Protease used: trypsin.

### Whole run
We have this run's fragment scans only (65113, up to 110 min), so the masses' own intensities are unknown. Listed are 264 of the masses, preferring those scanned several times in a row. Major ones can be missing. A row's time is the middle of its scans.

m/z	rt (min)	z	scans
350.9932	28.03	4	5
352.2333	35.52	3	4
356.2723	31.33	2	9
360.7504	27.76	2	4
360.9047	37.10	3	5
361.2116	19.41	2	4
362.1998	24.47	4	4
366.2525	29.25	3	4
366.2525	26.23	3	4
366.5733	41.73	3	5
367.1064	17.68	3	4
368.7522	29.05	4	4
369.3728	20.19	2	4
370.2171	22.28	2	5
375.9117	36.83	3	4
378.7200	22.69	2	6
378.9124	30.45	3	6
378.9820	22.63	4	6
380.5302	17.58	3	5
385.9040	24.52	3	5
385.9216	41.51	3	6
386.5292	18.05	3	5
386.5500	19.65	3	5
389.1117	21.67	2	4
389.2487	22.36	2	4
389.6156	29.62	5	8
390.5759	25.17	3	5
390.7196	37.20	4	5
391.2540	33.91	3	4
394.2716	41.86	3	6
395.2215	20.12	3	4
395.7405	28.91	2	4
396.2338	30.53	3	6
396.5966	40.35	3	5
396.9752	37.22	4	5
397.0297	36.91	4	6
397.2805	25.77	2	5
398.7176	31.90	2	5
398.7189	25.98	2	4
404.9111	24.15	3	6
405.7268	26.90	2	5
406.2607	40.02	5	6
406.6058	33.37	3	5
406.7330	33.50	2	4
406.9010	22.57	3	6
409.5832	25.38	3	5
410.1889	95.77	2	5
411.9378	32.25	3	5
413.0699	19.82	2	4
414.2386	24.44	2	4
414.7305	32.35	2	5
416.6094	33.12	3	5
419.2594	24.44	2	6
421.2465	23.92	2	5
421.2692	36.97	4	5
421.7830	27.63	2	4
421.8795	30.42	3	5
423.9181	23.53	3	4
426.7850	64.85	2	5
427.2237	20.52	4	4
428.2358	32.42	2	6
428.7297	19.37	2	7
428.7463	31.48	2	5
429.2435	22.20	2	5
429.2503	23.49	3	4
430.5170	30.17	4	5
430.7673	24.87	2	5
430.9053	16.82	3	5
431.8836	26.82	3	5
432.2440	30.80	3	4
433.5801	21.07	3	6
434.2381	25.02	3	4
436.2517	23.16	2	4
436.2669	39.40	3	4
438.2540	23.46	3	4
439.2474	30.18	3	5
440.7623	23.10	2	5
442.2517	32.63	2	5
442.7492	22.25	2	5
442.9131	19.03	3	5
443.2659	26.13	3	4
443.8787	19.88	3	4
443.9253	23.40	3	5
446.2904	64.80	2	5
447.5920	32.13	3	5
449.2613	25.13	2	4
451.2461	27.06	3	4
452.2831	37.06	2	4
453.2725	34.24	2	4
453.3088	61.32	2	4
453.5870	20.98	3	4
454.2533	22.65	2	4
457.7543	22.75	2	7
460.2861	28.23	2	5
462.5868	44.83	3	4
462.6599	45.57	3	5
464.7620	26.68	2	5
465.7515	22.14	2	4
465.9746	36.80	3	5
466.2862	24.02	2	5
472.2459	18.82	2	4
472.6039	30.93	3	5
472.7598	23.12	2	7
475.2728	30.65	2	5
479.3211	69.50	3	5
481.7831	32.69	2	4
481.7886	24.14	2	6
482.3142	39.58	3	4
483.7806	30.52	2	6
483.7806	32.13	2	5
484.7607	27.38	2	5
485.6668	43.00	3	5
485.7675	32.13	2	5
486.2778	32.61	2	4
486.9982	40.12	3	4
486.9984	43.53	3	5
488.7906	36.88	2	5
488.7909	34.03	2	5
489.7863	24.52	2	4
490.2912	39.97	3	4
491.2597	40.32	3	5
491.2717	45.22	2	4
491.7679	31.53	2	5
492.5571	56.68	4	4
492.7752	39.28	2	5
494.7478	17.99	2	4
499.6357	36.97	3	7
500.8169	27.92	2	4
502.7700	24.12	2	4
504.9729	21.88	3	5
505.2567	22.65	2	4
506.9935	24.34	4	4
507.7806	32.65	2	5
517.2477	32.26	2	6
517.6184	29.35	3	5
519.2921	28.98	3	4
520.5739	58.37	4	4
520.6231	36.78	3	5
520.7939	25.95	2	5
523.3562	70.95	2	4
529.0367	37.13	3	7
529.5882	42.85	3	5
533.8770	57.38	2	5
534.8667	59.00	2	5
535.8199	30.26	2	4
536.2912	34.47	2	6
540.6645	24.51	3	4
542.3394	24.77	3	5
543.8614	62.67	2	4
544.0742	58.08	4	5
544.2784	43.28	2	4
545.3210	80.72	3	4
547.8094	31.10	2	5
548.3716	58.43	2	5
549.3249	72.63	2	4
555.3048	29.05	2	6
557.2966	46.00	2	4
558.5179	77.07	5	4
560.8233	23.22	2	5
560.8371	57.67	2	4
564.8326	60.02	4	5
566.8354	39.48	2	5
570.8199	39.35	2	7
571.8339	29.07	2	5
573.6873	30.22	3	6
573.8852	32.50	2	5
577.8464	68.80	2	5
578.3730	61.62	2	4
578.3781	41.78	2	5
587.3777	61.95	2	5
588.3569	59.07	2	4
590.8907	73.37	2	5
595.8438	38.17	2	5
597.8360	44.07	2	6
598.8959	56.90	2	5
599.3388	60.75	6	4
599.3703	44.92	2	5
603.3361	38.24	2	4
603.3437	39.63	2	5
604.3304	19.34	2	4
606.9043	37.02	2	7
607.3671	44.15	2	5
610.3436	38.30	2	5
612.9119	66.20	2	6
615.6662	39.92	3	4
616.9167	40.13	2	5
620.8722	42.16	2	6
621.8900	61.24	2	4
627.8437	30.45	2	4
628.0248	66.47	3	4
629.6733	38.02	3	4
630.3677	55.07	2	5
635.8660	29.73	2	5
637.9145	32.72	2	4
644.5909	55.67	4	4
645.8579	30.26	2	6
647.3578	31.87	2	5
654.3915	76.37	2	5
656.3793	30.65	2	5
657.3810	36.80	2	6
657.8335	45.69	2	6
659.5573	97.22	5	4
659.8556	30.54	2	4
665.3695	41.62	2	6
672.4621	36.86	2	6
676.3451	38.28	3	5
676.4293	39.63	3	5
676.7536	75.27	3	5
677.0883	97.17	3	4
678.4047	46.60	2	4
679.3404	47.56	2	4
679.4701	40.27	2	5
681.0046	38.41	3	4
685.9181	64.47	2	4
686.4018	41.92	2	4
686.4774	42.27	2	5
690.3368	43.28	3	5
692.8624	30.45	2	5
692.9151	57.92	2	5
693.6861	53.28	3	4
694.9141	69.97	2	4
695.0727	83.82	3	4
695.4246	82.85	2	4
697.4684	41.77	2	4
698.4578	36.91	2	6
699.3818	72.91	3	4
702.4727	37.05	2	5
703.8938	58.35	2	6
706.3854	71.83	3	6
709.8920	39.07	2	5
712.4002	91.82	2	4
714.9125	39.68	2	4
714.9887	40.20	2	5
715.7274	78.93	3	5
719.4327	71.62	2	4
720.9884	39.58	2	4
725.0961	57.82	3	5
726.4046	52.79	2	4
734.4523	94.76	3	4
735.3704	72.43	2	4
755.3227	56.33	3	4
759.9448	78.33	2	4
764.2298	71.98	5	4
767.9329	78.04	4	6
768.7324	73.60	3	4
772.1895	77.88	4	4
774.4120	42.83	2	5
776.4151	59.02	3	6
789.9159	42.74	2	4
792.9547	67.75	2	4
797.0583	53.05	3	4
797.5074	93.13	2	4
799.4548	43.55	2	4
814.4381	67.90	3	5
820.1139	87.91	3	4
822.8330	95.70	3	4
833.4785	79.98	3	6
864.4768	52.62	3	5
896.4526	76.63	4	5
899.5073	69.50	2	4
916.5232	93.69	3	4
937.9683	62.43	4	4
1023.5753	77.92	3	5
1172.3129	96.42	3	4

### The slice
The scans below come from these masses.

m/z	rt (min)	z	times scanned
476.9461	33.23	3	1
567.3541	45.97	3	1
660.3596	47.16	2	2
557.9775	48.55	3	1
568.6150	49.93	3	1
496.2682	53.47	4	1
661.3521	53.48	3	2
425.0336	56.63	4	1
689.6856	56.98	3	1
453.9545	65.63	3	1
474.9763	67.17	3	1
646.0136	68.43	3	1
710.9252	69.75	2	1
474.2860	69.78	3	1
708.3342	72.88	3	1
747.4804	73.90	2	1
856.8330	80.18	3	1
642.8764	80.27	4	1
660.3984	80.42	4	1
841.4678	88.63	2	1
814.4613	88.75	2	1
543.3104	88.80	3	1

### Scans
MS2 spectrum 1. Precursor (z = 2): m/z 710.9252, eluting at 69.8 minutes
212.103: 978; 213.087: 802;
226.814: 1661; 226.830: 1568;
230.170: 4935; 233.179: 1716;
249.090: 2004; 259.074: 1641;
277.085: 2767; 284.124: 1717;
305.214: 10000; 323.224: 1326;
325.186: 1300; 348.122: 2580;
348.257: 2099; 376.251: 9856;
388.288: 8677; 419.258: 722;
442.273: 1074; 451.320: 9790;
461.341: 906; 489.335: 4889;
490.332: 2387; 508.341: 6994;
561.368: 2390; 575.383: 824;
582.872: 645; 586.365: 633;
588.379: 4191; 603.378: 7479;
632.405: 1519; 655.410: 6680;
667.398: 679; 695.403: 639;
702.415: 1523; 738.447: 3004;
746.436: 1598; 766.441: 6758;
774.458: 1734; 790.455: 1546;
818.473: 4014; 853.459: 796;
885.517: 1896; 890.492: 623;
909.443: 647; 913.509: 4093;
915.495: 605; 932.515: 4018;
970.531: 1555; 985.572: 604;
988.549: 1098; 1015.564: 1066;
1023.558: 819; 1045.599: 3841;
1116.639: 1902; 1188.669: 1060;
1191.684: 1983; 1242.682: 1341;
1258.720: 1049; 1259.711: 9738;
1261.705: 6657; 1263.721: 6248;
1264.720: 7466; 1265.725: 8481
Candidate sequences:
1. (tmtpro)-ALNYFGK(tmtpro) (confident, 99%)
Assigned peaks:
m/z 305.21: intact tag
m/z 376.25: b1
m/z 451.32: y1
m/z 603.38: b3
m/z 508.34: y2
m/z 766.44: b4
m/z 655.41: y3
m/z 489.34: b2
m/z 913.51: b5
m/z 932.52: y5
m/z 818.47: y4
m/z 1045.60: y6
m/z 738.45: a4
m/z 490.33: y2-H2O
m/z 348.26: a1
m/z 885.52: a5
m/z 970.53: b6
m/z 702.42: precursor-NH3++
m/z 461.34: a2
m/z 575.38: a3
m/z 915.50: y5-NH3

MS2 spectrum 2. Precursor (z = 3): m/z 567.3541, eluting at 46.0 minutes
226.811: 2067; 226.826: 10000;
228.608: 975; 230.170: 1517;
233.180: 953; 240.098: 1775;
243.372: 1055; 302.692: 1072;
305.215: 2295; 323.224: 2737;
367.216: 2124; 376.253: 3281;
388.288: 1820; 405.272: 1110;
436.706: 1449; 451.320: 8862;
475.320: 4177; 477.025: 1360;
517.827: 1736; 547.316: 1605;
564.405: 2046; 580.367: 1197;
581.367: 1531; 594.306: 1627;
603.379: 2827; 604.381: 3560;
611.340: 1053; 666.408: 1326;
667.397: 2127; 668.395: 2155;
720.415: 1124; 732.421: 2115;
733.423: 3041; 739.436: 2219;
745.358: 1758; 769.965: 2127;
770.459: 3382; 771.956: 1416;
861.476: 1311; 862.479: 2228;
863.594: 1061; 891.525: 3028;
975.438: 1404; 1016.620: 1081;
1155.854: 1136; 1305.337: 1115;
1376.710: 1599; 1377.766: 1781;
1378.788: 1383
Candidate sequences: no confident match

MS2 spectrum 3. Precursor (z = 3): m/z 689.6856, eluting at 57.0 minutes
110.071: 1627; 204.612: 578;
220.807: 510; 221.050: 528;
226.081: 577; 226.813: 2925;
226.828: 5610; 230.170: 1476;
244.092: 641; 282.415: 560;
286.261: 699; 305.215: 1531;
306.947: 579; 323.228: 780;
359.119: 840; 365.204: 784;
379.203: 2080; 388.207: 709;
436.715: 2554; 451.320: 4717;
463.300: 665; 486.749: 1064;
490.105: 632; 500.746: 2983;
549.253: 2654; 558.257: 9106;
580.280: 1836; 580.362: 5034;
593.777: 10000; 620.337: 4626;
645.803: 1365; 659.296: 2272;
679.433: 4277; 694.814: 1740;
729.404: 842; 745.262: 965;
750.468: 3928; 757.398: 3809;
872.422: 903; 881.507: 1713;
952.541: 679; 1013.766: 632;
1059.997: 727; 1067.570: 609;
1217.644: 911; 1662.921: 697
Candidate sequences:
1. (tmtpro)-WEHN(deam)QDAMAVEK(tmtpro) (confident, 99%)
Assigned peaks:
m/z 593.78: b7++
m/z 558.26: b6++
m/z 580.36: y2
m/z 451.32: y1
m/z 620.34: b2
m/z 679.43: y3
m/z 750.47: y4
m/z 757.40: b3
m/z 500.75: b5++
m/z 549.25: b6-H2O++
m/z 436.72: b4++
m/z 659.30: b8++
m/z 379.20: b3++
m/z 694.81: b9++
m/z 881.51: y5
m/z 110.07: imm H
m/z 305.22: intact tag
m/z 872.42: b4
m/z 729.40: a3
m/z 359.12: N(deam)QD internal
m/z 952.54: y6
m/z 463.30: a1
m/z 244.09: N(deam)Q internal
m/z 1067.57: y7

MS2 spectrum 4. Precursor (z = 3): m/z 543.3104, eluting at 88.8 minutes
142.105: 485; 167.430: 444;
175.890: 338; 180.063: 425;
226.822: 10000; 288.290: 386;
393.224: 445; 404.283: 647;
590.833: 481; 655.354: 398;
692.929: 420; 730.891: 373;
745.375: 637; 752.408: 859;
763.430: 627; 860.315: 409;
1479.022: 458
Candidate sequences:
1. (tmtpro)-VFPDIPVYFAR (confident, 99%)
Assigned peaks:
m/z 752.41: y6
m/z 404.28: b1
m/z 763.43: b4
m/z 393.22: y3
m/z 655.35: y5

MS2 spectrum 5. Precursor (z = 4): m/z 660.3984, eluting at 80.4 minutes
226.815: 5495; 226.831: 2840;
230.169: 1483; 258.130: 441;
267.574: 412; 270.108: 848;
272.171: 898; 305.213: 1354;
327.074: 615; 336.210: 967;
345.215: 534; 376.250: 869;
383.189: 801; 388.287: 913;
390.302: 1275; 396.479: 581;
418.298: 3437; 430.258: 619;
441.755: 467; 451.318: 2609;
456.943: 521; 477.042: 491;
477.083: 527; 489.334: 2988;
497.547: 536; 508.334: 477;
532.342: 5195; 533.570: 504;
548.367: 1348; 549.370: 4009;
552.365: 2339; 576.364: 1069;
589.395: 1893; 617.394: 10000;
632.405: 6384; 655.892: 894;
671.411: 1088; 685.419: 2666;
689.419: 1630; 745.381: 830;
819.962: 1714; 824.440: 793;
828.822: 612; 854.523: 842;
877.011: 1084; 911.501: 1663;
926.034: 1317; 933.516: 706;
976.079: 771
Candidate sequences:
1. (tmtpro)-LSFGDLK(tmtpro)PGDLVVHTK(tmtpro) (confident, 99%)
Assigned peaks:
m/z 418.30: b1
m/z 685.42: b7++
m/z 451.32: y1
m/z 552.37: y2
m/z 819.96: b10++
m/z 689.42: y3
m/z 305.21: intact tag
m/z 926.03: b12++
m/z 390.30: a1
m/z 671.41: y3-H2O
m/z 336.21: y3-H2O++
m/z 655.89: precursor-H2O++++
m/z 270.11: PGD internal
m/z 383.19: PGDL internal
m/z 824.44: b5
m/z 497.55: y13++++
m/z 345.22: y3++

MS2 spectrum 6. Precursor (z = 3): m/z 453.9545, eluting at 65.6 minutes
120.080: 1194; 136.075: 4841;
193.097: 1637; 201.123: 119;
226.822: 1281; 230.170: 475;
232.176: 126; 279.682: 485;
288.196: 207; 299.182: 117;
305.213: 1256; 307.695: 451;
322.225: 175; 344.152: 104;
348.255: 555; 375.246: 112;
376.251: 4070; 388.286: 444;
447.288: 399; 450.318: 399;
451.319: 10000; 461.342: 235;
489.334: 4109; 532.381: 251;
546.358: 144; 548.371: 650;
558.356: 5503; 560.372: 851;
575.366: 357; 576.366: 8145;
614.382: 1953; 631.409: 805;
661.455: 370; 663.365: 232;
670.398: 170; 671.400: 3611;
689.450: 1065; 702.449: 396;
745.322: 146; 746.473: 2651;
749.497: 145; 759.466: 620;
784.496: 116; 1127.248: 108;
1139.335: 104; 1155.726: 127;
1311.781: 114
Candidate sequences:
1. (tmtpro)-ALSLGYK(tmtpro) (confident, 99%)
Assigned peaks:
m/z 451.32: y1
m/z 576.37: b3
m/z 558.36: b3-H2O
m/z 136.08: imm Y
m/z 489.33: b2
m/z 376.25: b1
m/z 671.40: y3
m/z 746.47: b5
m/z 614.38: y2
m/z 305.21: intact tag
m/z 689.45: b4
m/z 548.37: a3
m/z 348.26: a1
m/z 307.70: y2++
m/z 661.46: a4
m/z 461.34: a2
m/z 201.12: LS internal
m/z 299.18: y2-NH3++

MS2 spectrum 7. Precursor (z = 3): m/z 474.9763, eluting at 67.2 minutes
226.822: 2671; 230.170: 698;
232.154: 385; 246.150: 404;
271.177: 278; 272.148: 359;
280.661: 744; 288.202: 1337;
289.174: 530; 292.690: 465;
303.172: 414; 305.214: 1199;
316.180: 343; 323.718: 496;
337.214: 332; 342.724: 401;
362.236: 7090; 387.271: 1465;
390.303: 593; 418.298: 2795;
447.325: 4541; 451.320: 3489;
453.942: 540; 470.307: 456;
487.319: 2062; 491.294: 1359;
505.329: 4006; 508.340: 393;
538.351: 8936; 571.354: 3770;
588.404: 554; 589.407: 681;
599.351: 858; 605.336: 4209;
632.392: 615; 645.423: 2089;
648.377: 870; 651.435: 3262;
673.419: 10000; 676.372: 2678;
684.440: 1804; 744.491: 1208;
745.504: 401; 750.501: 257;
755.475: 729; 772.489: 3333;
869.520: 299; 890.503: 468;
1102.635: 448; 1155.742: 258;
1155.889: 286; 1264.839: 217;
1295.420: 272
Candidate sequences:
1. (tmtpro)-ISPAVLSK(tmtpro) (confident, 99%)
Assigned peaks:
m/z 673.42: b4
m/z 538.35: y2
m/z 505.33: b2
m/z 451.32: y1
m/z 772.49: b5
m/z 651.44: y3
m/z 418.30: b1
m/z 645.42: a4
m/z 487.32: b2-H2O
m/z 744.49: a5
m/z 305.21: intact tag
m/z 390.30: a1
m/z 750.50: y4

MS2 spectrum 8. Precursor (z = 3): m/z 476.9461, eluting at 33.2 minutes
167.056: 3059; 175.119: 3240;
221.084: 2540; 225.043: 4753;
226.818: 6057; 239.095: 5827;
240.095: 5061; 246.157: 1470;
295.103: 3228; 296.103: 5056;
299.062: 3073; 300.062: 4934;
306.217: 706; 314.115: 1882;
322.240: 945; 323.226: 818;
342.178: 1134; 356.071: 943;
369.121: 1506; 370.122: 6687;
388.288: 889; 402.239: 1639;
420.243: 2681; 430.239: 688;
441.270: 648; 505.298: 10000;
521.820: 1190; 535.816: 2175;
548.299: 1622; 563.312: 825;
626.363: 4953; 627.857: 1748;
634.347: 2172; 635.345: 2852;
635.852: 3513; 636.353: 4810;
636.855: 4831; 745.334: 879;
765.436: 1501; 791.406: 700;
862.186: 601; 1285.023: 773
Candidate sequences:
1. (tmtpro)-N(deam)GAVRPVAPSR (confident, 99%)
Assigned peaks:
m/z 505.30: y10++
m/z 626.36: y6
m/z 175.12: y1
m/z 420.24: b1
m/z 535.82: b8++
m/z 627.86: b10++
m/z 402.24: b5++
m/z 548.30: b3
m/z 765.44: y7-NH3
m/z 342.18: y3-NH3
m/z 430.24: y4
m/z 441.27: y8++

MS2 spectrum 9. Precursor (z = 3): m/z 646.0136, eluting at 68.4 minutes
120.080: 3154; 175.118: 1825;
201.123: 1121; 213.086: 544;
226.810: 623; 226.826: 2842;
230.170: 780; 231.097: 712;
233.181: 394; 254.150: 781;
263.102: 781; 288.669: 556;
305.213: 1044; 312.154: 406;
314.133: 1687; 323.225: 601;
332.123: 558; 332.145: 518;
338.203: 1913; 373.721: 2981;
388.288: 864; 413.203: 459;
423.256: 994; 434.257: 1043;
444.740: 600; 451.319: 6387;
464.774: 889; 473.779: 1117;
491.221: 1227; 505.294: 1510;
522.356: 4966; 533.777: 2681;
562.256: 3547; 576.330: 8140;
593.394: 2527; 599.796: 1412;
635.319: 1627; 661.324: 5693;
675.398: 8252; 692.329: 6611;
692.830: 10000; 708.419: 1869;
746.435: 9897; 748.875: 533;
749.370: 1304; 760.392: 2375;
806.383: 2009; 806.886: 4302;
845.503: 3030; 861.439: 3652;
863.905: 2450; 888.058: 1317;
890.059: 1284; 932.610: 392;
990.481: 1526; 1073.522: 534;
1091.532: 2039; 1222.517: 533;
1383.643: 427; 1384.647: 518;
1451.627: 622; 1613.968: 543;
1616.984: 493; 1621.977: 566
Candidate sequences: unidentified

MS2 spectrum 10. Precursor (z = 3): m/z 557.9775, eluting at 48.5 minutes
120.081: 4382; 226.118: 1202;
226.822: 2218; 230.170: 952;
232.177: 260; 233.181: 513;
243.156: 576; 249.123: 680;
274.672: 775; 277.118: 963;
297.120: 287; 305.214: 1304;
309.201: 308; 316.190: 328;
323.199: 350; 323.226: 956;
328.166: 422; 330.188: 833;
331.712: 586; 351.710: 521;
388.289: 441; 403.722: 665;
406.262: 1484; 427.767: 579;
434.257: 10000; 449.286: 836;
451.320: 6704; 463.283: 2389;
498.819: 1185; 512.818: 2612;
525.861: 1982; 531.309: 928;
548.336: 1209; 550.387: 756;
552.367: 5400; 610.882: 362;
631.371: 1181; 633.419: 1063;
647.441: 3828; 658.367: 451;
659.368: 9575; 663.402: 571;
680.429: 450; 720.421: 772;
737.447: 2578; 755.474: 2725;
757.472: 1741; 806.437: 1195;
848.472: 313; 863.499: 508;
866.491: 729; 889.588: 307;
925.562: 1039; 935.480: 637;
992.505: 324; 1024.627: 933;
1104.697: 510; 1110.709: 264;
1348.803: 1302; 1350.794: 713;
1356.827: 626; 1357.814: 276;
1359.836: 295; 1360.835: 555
Candidate sequences:
1. (tmtpro)-EPQFEGQTK(tmtpro) (confident, 99%)
Assigned peaks:
m/z 434.26: b1
m/z 659.37: b3
m/z 451.32: y1
m/z 552.37: y2
m/z 120.08: imm F
m/z 737.45: y4
m/z 406.26: a1
m/z 305.21: intact tag
m/z 226.12: PQ internal
m/z 806.44: b4
m/z 631.37: a3
m/z 277.12: FE internal
m/z 531.31: b2
m/z 720.42: y4-NH3
m/z 866.49: y5
m/z 249.12: FE-CO internal
m/z 935.48: b5
m/z 331.71: y3-H2O++
m/z 663.40: y3-NH3
m/z 680.43: y3
m/z 992.51: b6
m/z 848.47: y5-H2O

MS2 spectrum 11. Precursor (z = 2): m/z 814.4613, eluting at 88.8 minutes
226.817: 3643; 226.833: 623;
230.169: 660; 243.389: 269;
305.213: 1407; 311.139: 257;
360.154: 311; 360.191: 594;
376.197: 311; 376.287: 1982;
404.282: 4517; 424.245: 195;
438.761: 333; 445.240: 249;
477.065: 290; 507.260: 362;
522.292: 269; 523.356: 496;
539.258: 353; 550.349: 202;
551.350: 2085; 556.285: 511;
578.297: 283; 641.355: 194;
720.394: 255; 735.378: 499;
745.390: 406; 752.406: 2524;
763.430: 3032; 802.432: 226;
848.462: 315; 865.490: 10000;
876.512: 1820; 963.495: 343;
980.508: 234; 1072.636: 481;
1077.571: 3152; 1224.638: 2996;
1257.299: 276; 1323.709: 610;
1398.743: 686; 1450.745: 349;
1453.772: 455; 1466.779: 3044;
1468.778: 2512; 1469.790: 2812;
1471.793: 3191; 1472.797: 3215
The same neutral mass as scan 4, at another charge and at about the same time. The peaks in common include that scan's b1, b4 and y6.
Candidate sequences:
1. (tmtpro)-VFPDIPVYFAR (confident, 99%)
Assigned peaks:
m/z 865.49: y7
m/z 404.28: b1
m/z 1077.57: y9
m/z 763.43: b4
m/z 1224.64: y10
m/z 752.41: y6
m/z 551.35: b2
m/z 376.29: a1
m/z 876.51: b5
m/z 305.21: intact tag
m/z 360.19: PVY internal
m/z 556.29: y4
m/z 735.38: y6-NH3
m/z 523.36: a2
m/z 1072.64: b7
m/z 507.26: PVYF internal
m/z 539.26: y4-NH3
m/z 963.50: y8-NH3
m/z 848.46: y7-NH3
m/z 376.20: y3-NH3
m/z 360.15: FPD internal
m/z 578.30: PVYFA internal
m/z 522.29: PDIPV internal
m/z 311.14: YF internal
m/z 980.51: y8

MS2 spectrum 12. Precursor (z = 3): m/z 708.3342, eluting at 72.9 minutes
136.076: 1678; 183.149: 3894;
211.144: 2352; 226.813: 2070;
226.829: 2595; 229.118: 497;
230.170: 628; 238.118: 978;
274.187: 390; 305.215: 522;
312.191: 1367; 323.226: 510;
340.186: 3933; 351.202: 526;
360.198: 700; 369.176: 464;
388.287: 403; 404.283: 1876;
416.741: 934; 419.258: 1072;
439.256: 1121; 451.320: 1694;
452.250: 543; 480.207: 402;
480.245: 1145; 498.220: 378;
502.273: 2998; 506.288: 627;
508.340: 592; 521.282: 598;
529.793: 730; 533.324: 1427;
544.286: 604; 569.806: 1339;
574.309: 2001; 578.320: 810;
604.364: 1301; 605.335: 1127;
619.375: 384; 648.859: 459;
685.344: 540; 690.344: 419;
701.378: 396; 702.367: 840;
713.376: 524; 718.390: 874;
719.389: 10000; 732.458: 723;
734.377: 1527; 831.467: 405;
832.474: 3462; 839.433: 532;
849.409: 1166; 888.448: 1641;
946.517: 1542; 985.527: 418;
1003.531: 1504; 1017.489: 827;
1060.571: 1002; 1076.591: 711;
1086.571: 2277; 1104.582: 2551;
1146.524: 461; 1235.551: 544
Candidate sequences:
1. (tmtpro)-NWEDQEEWQGGWVR (probable, 90%)
Assigned peaks:
m/z 574.31: y5
m/z 888.45: y7
m/z 734.38: b3
m/z 849.41: b4
m/z 605.34: b2
m/z 419.26: b1
m/z 702.37: y6
m/z 1017.49: y8
m/z 1235.55: b7
m/z 685.34: y6-NH3
m/z 305.22: intact tag
m/z 1146.52: y9
m/z 274.19: y2

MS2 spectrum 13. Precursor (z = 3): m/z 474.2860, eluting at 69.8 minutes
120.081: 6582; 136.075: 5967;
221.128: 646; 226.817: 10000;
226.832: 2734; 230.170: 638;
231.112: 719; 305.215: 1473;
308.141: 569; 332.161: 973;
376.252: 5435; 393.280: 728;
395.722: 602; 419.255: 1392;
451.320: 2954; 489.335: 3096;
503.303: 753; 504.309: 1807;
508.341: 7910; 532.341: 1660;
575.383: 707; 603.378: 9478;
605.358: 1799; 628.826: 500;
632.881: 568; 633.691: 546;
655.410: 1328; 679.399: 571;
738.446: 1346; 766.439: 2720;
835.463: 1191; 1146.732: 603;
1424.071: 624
The same neutral mass as scan 1, in a different charge state and at about the same time. Shared peaks include that scan's b1, b2, b3, b4, y1, y2 and y3.
Candidate sequences:
1. (tmtpro)-ALNYFGK(tmtpro) (confident, 98%)
Assigned peaks:
m/z 603.38: b3
m/z 508.34: y2
m/z 120.08: imm F
m/z 136.08: imm Y
m/z 376.25: b1
m/z 489.34: b2
m/z 451.32: y1
m/z 766.44: b4
m/z 305.22: intact tag
m/z 738.45: a4
m/z 655.41: y3
m/z 575.38: a3

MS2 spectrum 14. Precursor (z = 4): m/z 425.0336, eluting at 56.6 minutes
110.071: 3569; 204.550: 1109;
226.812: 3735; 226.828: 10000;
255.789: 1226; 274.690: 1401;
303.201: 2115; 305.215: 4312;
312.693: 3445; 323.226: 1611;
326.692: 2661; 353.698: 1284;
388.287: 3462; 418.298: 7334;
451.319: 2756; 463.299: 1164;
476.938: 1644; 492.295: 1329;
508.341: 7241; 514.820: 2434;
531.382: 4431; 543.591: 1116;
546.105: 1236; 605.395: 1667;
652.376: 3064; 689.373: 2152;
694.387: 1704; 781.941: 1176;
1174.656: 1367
Candidate sequences:
1. (tmtpro)-LIEK(tmtpro)PGK(tmtpro) (confident, 99%)
Assigned peaks:
m/z 418.30: b1
m/z 508.34: y2
m/z 531.38: b2
m/z 305.22: intact tag
m/z 451.32: y1
m/z 303.20: y3++
m/z 605.40: y3

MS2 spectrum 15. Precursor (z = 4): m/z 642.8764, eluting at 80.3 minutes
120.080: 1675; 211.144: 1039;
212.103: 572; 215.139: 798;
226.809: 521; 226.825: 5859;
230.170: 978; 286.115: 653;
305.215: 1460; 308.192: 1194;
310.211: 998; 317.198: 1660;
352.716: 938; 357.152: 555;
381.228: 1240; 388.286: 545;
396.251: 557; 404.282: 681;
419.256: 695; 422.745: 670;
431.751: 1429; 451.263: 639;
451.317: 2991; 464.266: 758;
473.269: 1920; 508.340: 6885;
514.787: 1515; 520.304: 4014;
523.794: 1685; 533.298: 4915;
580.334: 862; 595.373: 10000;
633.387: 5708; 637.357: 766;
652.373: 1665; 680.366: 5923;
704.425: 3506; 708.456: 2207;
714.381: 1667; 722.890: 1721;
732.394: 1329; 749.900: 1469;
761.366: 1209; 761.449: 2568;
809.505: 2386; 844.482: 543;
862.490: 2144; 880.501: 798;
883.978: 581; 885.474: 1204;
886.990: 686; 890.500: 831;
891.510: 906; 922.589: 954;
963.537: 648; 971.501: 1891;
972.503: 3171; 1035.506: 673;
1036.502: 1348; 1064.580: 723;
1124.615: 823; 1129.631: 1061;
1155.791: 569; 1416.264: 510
Candidate sequences:
1. (tmtpro)-GGTLAGTTTLNNGAILTLSGK(tmtpro) (confident, 99%)
Assigned peaks:
m/z 595.37: y3
m/z 508.34: y2
m/z 633.39: b4
m/z 520.30: b3
m/z 704.43: b5
m/z 451.32: y1
m/z 761.45: b6
m/z 809.51: y5
m/z 708.46: y4
m/z 862.49: b7
m/z 305.22: intact tag
m/z 922.59: y6
m/z 215.14: TL internal
m/z 1064.58: b9
m/z 419.26: b2
m/z 286.12: NNG internal
m/z 963.54: b8
m/z 396.25: y5-H2O++
m/z 357.15: NNGA internal
m/z 844.48: b7-H2O
Probable second peptide in the scan: (tmtpro)-GGNFPLPLQFNNM(ox)R/3 at m/z 642.34, with b3 533.30, b4 680.37, b6 890.50, y8 1035.51

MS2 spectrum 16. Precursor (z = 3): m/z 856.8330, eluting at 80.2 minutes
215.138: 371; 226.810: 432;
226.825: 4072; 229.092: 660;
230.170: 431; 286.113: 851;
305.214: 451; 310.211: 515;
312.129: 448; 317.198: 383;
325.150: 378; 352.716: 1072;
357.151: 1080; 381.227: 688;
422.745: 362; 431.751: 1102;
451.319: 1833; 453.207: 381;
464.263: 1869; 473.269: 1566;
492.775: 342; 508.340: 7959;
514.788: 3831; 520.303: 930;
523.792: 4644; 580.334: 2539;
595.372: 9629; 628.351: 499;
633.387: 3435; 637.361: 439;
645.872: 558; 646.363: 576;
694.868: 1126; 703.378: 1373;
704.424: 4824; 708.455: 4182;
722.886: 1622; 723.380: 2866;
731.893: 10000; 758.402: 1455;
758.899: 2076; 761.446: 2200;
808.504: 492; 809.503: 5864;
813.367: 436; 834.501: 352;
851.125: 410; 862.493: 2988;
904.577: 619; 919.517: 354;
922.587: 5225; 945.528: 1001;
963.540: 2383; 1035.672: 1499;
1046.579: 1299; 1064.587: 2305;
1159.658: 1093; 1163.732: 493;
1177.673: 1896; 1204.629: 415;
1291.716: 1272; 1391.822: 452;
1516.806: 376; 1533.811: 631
Same neutral mass as scan 15, in a different charge state and at about the same time. Shared peaks include scan 15's b8, b9, y1, y2, y3, y4, y5 and y6.
Candidate sequences:
1. (tmtpro)-GGTLAGTTTLNNGAILTLSGK(tmtpro) (confident, 99%)
Assigned peaks:
m/z 595.37: y3
m/z 508.34: y2
m/z 809.50: y5
m/z 922.59: y6
m/z 704.42: b5
m/z 708.46: y4
m/z 633.39: b4
m/z 862.49: b7
m/z 963.54: b8
m/z 1064.59: b9
m/z 761.45: b6
m/z 1177.67: b10
m/z 451.32: y1
m/z 1035.67: y7
m/z 1046.58: b9-H2O
m/z 1291.72: b11
m/z 1159.66: b10-H2O
m/z 357.15: NNGA internal
m/z 945.53: b8-H2O
m/z 520.30: b3
m/z 286.11: NNG internal
m/z 229.09: NN internal
m/z 1533.81: b14
m/z 904.58: y6-H2O
m/z 1163.73: y9
m/z 1391.82: y11
m/z 305.21: intact tag
m/z 215.14: TL internal
m/z 834.50: a7

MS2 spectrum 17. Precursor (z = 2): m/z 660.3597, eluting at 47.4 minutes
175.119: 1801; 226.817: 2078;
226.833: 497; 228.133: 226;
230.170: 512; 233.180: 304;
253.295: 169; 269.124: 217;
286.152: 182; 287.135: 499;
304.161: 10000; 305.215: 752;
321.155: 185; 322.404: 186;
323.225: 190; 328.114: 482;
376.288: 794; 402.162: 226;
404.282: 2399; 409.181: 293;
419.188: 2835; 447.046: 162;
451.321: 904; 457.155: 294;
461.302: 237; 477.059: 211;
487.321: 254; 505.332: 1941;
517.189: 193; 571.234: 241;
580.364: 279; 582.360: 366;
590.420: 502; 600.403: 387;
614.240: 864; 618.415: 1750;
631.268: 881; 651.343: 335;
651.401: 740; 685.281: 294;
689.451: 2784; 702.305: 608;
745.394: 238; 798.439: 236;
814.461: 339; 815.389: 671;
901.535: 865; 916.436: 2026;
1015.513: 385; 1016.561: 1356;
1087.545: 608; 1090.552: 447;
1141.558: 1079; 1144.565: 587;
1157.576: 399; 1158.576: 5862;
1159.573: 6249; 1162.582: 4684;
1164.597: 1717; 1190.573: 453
Candidate sequences:
1. (tmtpro)-VTIAPDDER (confident, 99%)
Assigned peaks:
m/z 304.16: y2
m/z 419.19: y3
m/z 689.45: b4
m/z 404.28: b1
m/z 916.44: y8
m/z 505.33: b2
m/z 175.12: y1
m/z 618.42: b3
m/z 1016.56: b7
m/z 631.27: y5
m/z 901.54: b6
m/z 614.24: y5-NH3
m/z 376.29: a1
m/z 305.22: intact tag
m/z 815.39: y7
m/z 702.31: y6
m/z 590.42: a3
m/z 287.14: y2-NH3
m/z 328.11: PDD internal
m/z 600.40: b3-H2O
m/z 685.28: y6-NH3
m/z 457.16: PDDE internal
m/z 487.32: b2-H2O
m/z 402.16: y3-NH3
m/z 517.19: y4-NH3
m/z 286.15: y2-H2O

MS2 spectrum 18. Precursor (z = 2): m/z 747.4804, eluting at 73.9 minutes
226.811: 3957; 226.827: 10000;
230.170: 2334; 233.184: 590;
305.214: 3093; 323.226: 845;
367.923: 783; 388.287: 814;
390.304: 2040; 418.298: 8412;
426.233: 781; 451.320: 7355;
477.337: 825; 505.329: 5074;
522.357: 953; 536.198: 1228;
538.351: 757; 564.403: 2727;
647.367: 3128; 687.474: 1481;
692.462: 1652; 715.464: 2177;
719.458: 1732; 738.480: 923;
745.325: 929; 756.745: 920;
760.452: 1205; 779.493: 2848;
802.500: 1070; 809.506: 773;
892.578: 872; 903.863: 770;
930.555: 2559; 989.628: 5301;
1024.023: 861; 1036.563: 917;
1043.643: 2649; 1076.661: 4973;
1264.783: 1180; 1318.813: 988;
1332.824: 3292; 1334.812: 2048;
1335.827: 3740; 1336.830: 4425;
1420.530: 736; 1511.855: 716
Candidate sequences:
1. (tmtpro)-LSPLSQLK(tmtpro) (confident, 99%)
Assigned peaks:
m/z 418.30: b1
m/z 451.32: y1
m/z 989.63: y6
m/z 505.33: b2
m/z 1076.66: y7
m/z 305.21: intact tag
m/z 779.49: y4
m/z 564.40: y2
m/z 1043.64: b7
m/z 930.56: b6
m/z 715.46: b4
m/z 390.30: a1
m/z 692.46: y3
m/z 687.47: a4
m/z 802.50: b5
m/z 738.48: precursor-H2O++
m/z 892.58: y5
m/z 477.34: a2
m/z 426.23: PLSQ internal

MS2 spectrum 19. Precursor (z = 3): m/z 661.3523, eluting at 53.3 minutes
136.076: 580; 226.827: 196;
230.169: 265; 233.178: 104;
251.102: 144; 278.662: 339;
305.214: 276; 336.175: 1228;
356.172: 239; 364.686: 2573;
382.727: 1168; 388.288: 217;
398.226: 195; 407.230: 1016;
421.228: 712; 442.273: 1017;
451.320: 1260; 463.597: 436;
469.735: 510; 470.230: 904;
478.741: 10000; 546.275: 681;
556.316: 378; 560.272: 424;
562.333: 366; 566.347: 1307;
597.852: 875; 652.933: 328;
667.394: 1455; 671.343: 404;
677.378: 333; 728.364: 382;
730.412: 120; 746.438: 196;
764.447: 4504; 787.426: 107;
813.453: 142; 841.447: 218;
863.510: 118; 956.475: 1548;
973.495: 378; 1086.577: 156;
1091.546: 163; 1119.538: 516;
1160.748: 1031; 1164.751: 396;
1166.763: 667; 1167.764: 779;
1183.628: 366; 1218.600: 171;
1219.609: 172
Candidate sequences:
1. (tmtpro)-HNDGLDYVPTDK(tmtpro) (confident, 99%)
Assigned peaks:
m/z 478.74: b6++
m/z 764.45: y4
m/z 364.69: b4++
m/z 956.48: b6
m/z 667.39: y3
m/z 566.35: y2
m/z 451.32: y1
m/z 336.18: b3++
m/z 382.73: y4++
m/z 442.27: b1
m/z 470.23: b6-NH3++
m/z 421.23: b5++
m/z 136.08: imm Y
m/z 1119.54: b7
m/z 469.74: b6-H2O++
m/z 560.27: b7++
m/z 671.34: b3
m/z 728.36: b4
m/z 556.32: b2
m/z 278.66: b2++
m/z 305.21: intact tag
m/z 356.17: b4-NH3++
m/z 841.45: b5
m/z 746.44: y4-H2O
m/z 1219.61: b8 isotope
m/z 1218.60: b8
m/z 1091.55: a7
m/z 813.45: a5
m/z 863.51: y5
Probable second peptide in the scan: (tmtpro)-AGK(tmtpro)EEAHGAPLGEEEVALAR/4 at m/z 661.37, with y7 787.43, y9 973.50, y10 1086.58, y11 1183.63

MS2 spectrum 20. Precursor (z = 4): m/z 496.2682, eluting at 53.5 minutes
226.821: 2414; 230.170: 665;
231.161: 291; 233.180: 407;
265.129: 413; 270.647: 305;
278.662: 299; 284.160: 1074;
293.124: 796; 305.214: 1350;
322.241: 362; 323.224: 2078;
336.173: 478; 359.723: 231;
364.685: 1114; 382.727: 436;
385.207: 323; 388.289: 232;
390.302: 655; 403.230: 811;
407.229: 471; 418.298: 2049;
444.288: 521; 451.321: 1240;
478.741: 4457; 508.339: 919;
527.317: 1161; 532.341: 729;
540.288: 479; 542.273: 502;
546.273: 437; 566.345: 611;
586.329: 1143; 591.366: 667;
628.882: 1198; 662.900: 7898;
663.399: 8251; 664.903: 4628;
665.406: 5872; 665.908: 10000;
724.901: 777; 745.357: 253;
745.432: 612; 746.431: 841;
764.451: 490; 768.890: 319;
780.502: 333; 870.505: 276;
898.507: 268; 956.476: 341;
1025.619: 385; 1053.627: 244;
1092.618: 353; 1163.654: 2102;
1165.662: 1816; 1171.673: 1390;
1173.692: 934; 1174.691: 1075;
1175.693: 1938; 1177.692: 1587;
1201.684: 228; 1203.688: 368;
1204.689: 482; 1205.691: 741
Same neutral mass as scan 19, in a different charge state and at about the same time. Recurring here: scan 19's b3++, b4++, b6, b6++, y1, y2, y4 and y4++.
Candidate sequences:
1. (tmtpro)-HNDGLDYVPTDK(tmtpro) (probable, 85%)
Assigned peaks:
m/z 478.74: b6++
m/z 305.21: intact tag
m/z 451.32: y1
m/z 364.69: b4++
m/z 746.43: y4-H2O
m/z 566.35: y2
m/z 764.45: y4
m/z 336.17: b3++
m/z 382.73: y4++
m/z 956.48: b6
m/z 278.66: b2++

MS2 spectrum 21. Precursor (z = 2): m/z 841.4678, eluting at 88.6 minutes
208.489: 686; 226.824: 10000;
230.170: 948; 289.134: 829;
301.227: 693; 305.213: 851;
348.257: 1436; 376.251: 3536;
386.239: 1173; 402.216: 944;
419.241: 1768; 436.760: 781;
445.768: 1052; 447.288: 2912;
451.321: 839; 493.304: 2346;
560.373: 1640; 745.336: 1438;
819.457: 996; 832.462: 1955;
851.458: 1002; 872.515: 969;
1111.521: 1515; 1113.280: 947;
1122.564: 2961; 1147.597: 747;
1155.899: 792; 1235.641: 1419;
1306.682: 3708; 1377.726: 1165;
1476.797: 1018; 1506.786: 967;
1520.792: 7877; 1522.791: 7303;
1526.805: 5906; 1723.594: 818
Candidate sequences:
1. (tmtpro)-AALGTATLMELMR (probable, 90%)
Assigned peaks:
m/z 1306.68: y12
m/z 376.25: b1
m/z 1122.56: y10
m/z 447.29: b2
m/z 832.46: precursor-H2O++
m/z 419.24: y3
m/z 560.37: b3
m/z 348.26: a1
m/z 1235.64: y11
m/z 872.52: b7-H2O
m/z 402.22: y3-NH3
m/z 305.21: intact tag
m/z 289.13: y2-NH3

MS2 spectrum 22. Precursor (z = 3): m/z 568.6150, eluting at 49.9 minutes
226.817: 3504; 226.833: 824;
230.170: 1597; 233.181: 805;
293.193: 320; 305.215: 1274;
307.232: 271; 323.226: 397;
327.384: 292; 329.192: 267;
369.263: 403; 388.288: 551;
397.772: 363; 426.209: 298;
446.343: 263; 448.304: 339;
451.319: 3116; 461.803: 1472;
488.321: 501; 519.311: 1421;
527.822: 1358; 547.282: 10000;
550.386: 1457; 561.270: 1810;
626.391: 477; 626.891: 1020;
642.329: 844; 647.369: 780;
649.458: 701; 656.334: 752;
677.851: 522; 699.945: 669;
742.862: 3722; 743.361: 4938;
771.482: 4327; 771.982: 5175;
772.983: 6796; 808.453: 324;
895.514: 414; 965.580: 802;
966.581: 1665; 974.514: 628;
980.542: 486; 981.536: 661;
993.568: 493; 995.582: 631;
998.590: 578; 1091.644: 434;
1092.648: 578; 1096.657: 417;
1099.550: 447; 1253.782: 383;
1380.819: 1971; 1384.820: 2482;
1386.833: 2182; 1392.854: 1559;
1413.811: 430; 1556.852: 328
Candidate sequences: unidentified

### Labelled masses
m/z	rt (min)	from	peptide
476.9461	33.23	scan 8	(tmtpro)-N(deam)GAVRPVAPSR
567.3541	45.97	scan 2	not assigned
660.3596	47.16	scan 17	(tmtpro)-VTIAPDDER
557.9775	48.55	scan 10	(tmtpro)-EPQFEGQTK(tmtpro)
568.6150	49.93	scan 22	not assigned
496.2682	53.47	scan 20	(tmtpro)-HNDGLDYVPTDK(tmtpro)
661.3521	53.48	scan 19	(tmtpro)-HNDGLDYVPTDK(tmtpro)
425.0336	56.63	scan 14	(tmtpro)-LIEK(tmtpro)PGK(tmtpro)
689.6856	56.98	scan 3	(tmtpro)-WEHN(deam)QDAMAVEK(tmtpro)
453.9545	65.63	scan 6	(tmtpro)-ALSLGYK(tmtpro)
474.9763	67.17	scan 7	(tmtpro)-ISPAVLSK(tmtpro)
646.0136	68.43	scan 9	not assigned
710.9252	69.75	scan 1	(tmtpro)-ALNYFGK(tmtpro)
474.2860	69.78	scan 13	(tmtpro)-ALNYFGK(tmtpro)
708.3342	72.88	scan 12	(tmtpro)-NWEDQEEWQGGWVR
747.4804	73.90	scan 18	(tmtpro)-LSPLSQLK(tmtpro)
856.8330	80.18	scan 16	(tmtpro)-GGTLAGTTTLNNGAILTLSGK(tmtpro)
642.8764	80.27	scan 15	(tmtpro)-GGTLAGTTTLNNGAILTLSGK(tmtpro)
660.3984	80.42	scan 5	(tmtpro)-LSFGDLK(tmtpro)PGDLVVHTK(tmtpro)
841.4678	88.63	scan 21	(tmtpro)-AALGTATLMELMR
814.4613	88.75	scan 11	(tmtpro)-VFPDIPVYFAR
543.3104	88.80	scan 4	(tmtpro)-VFPDIPVYFAR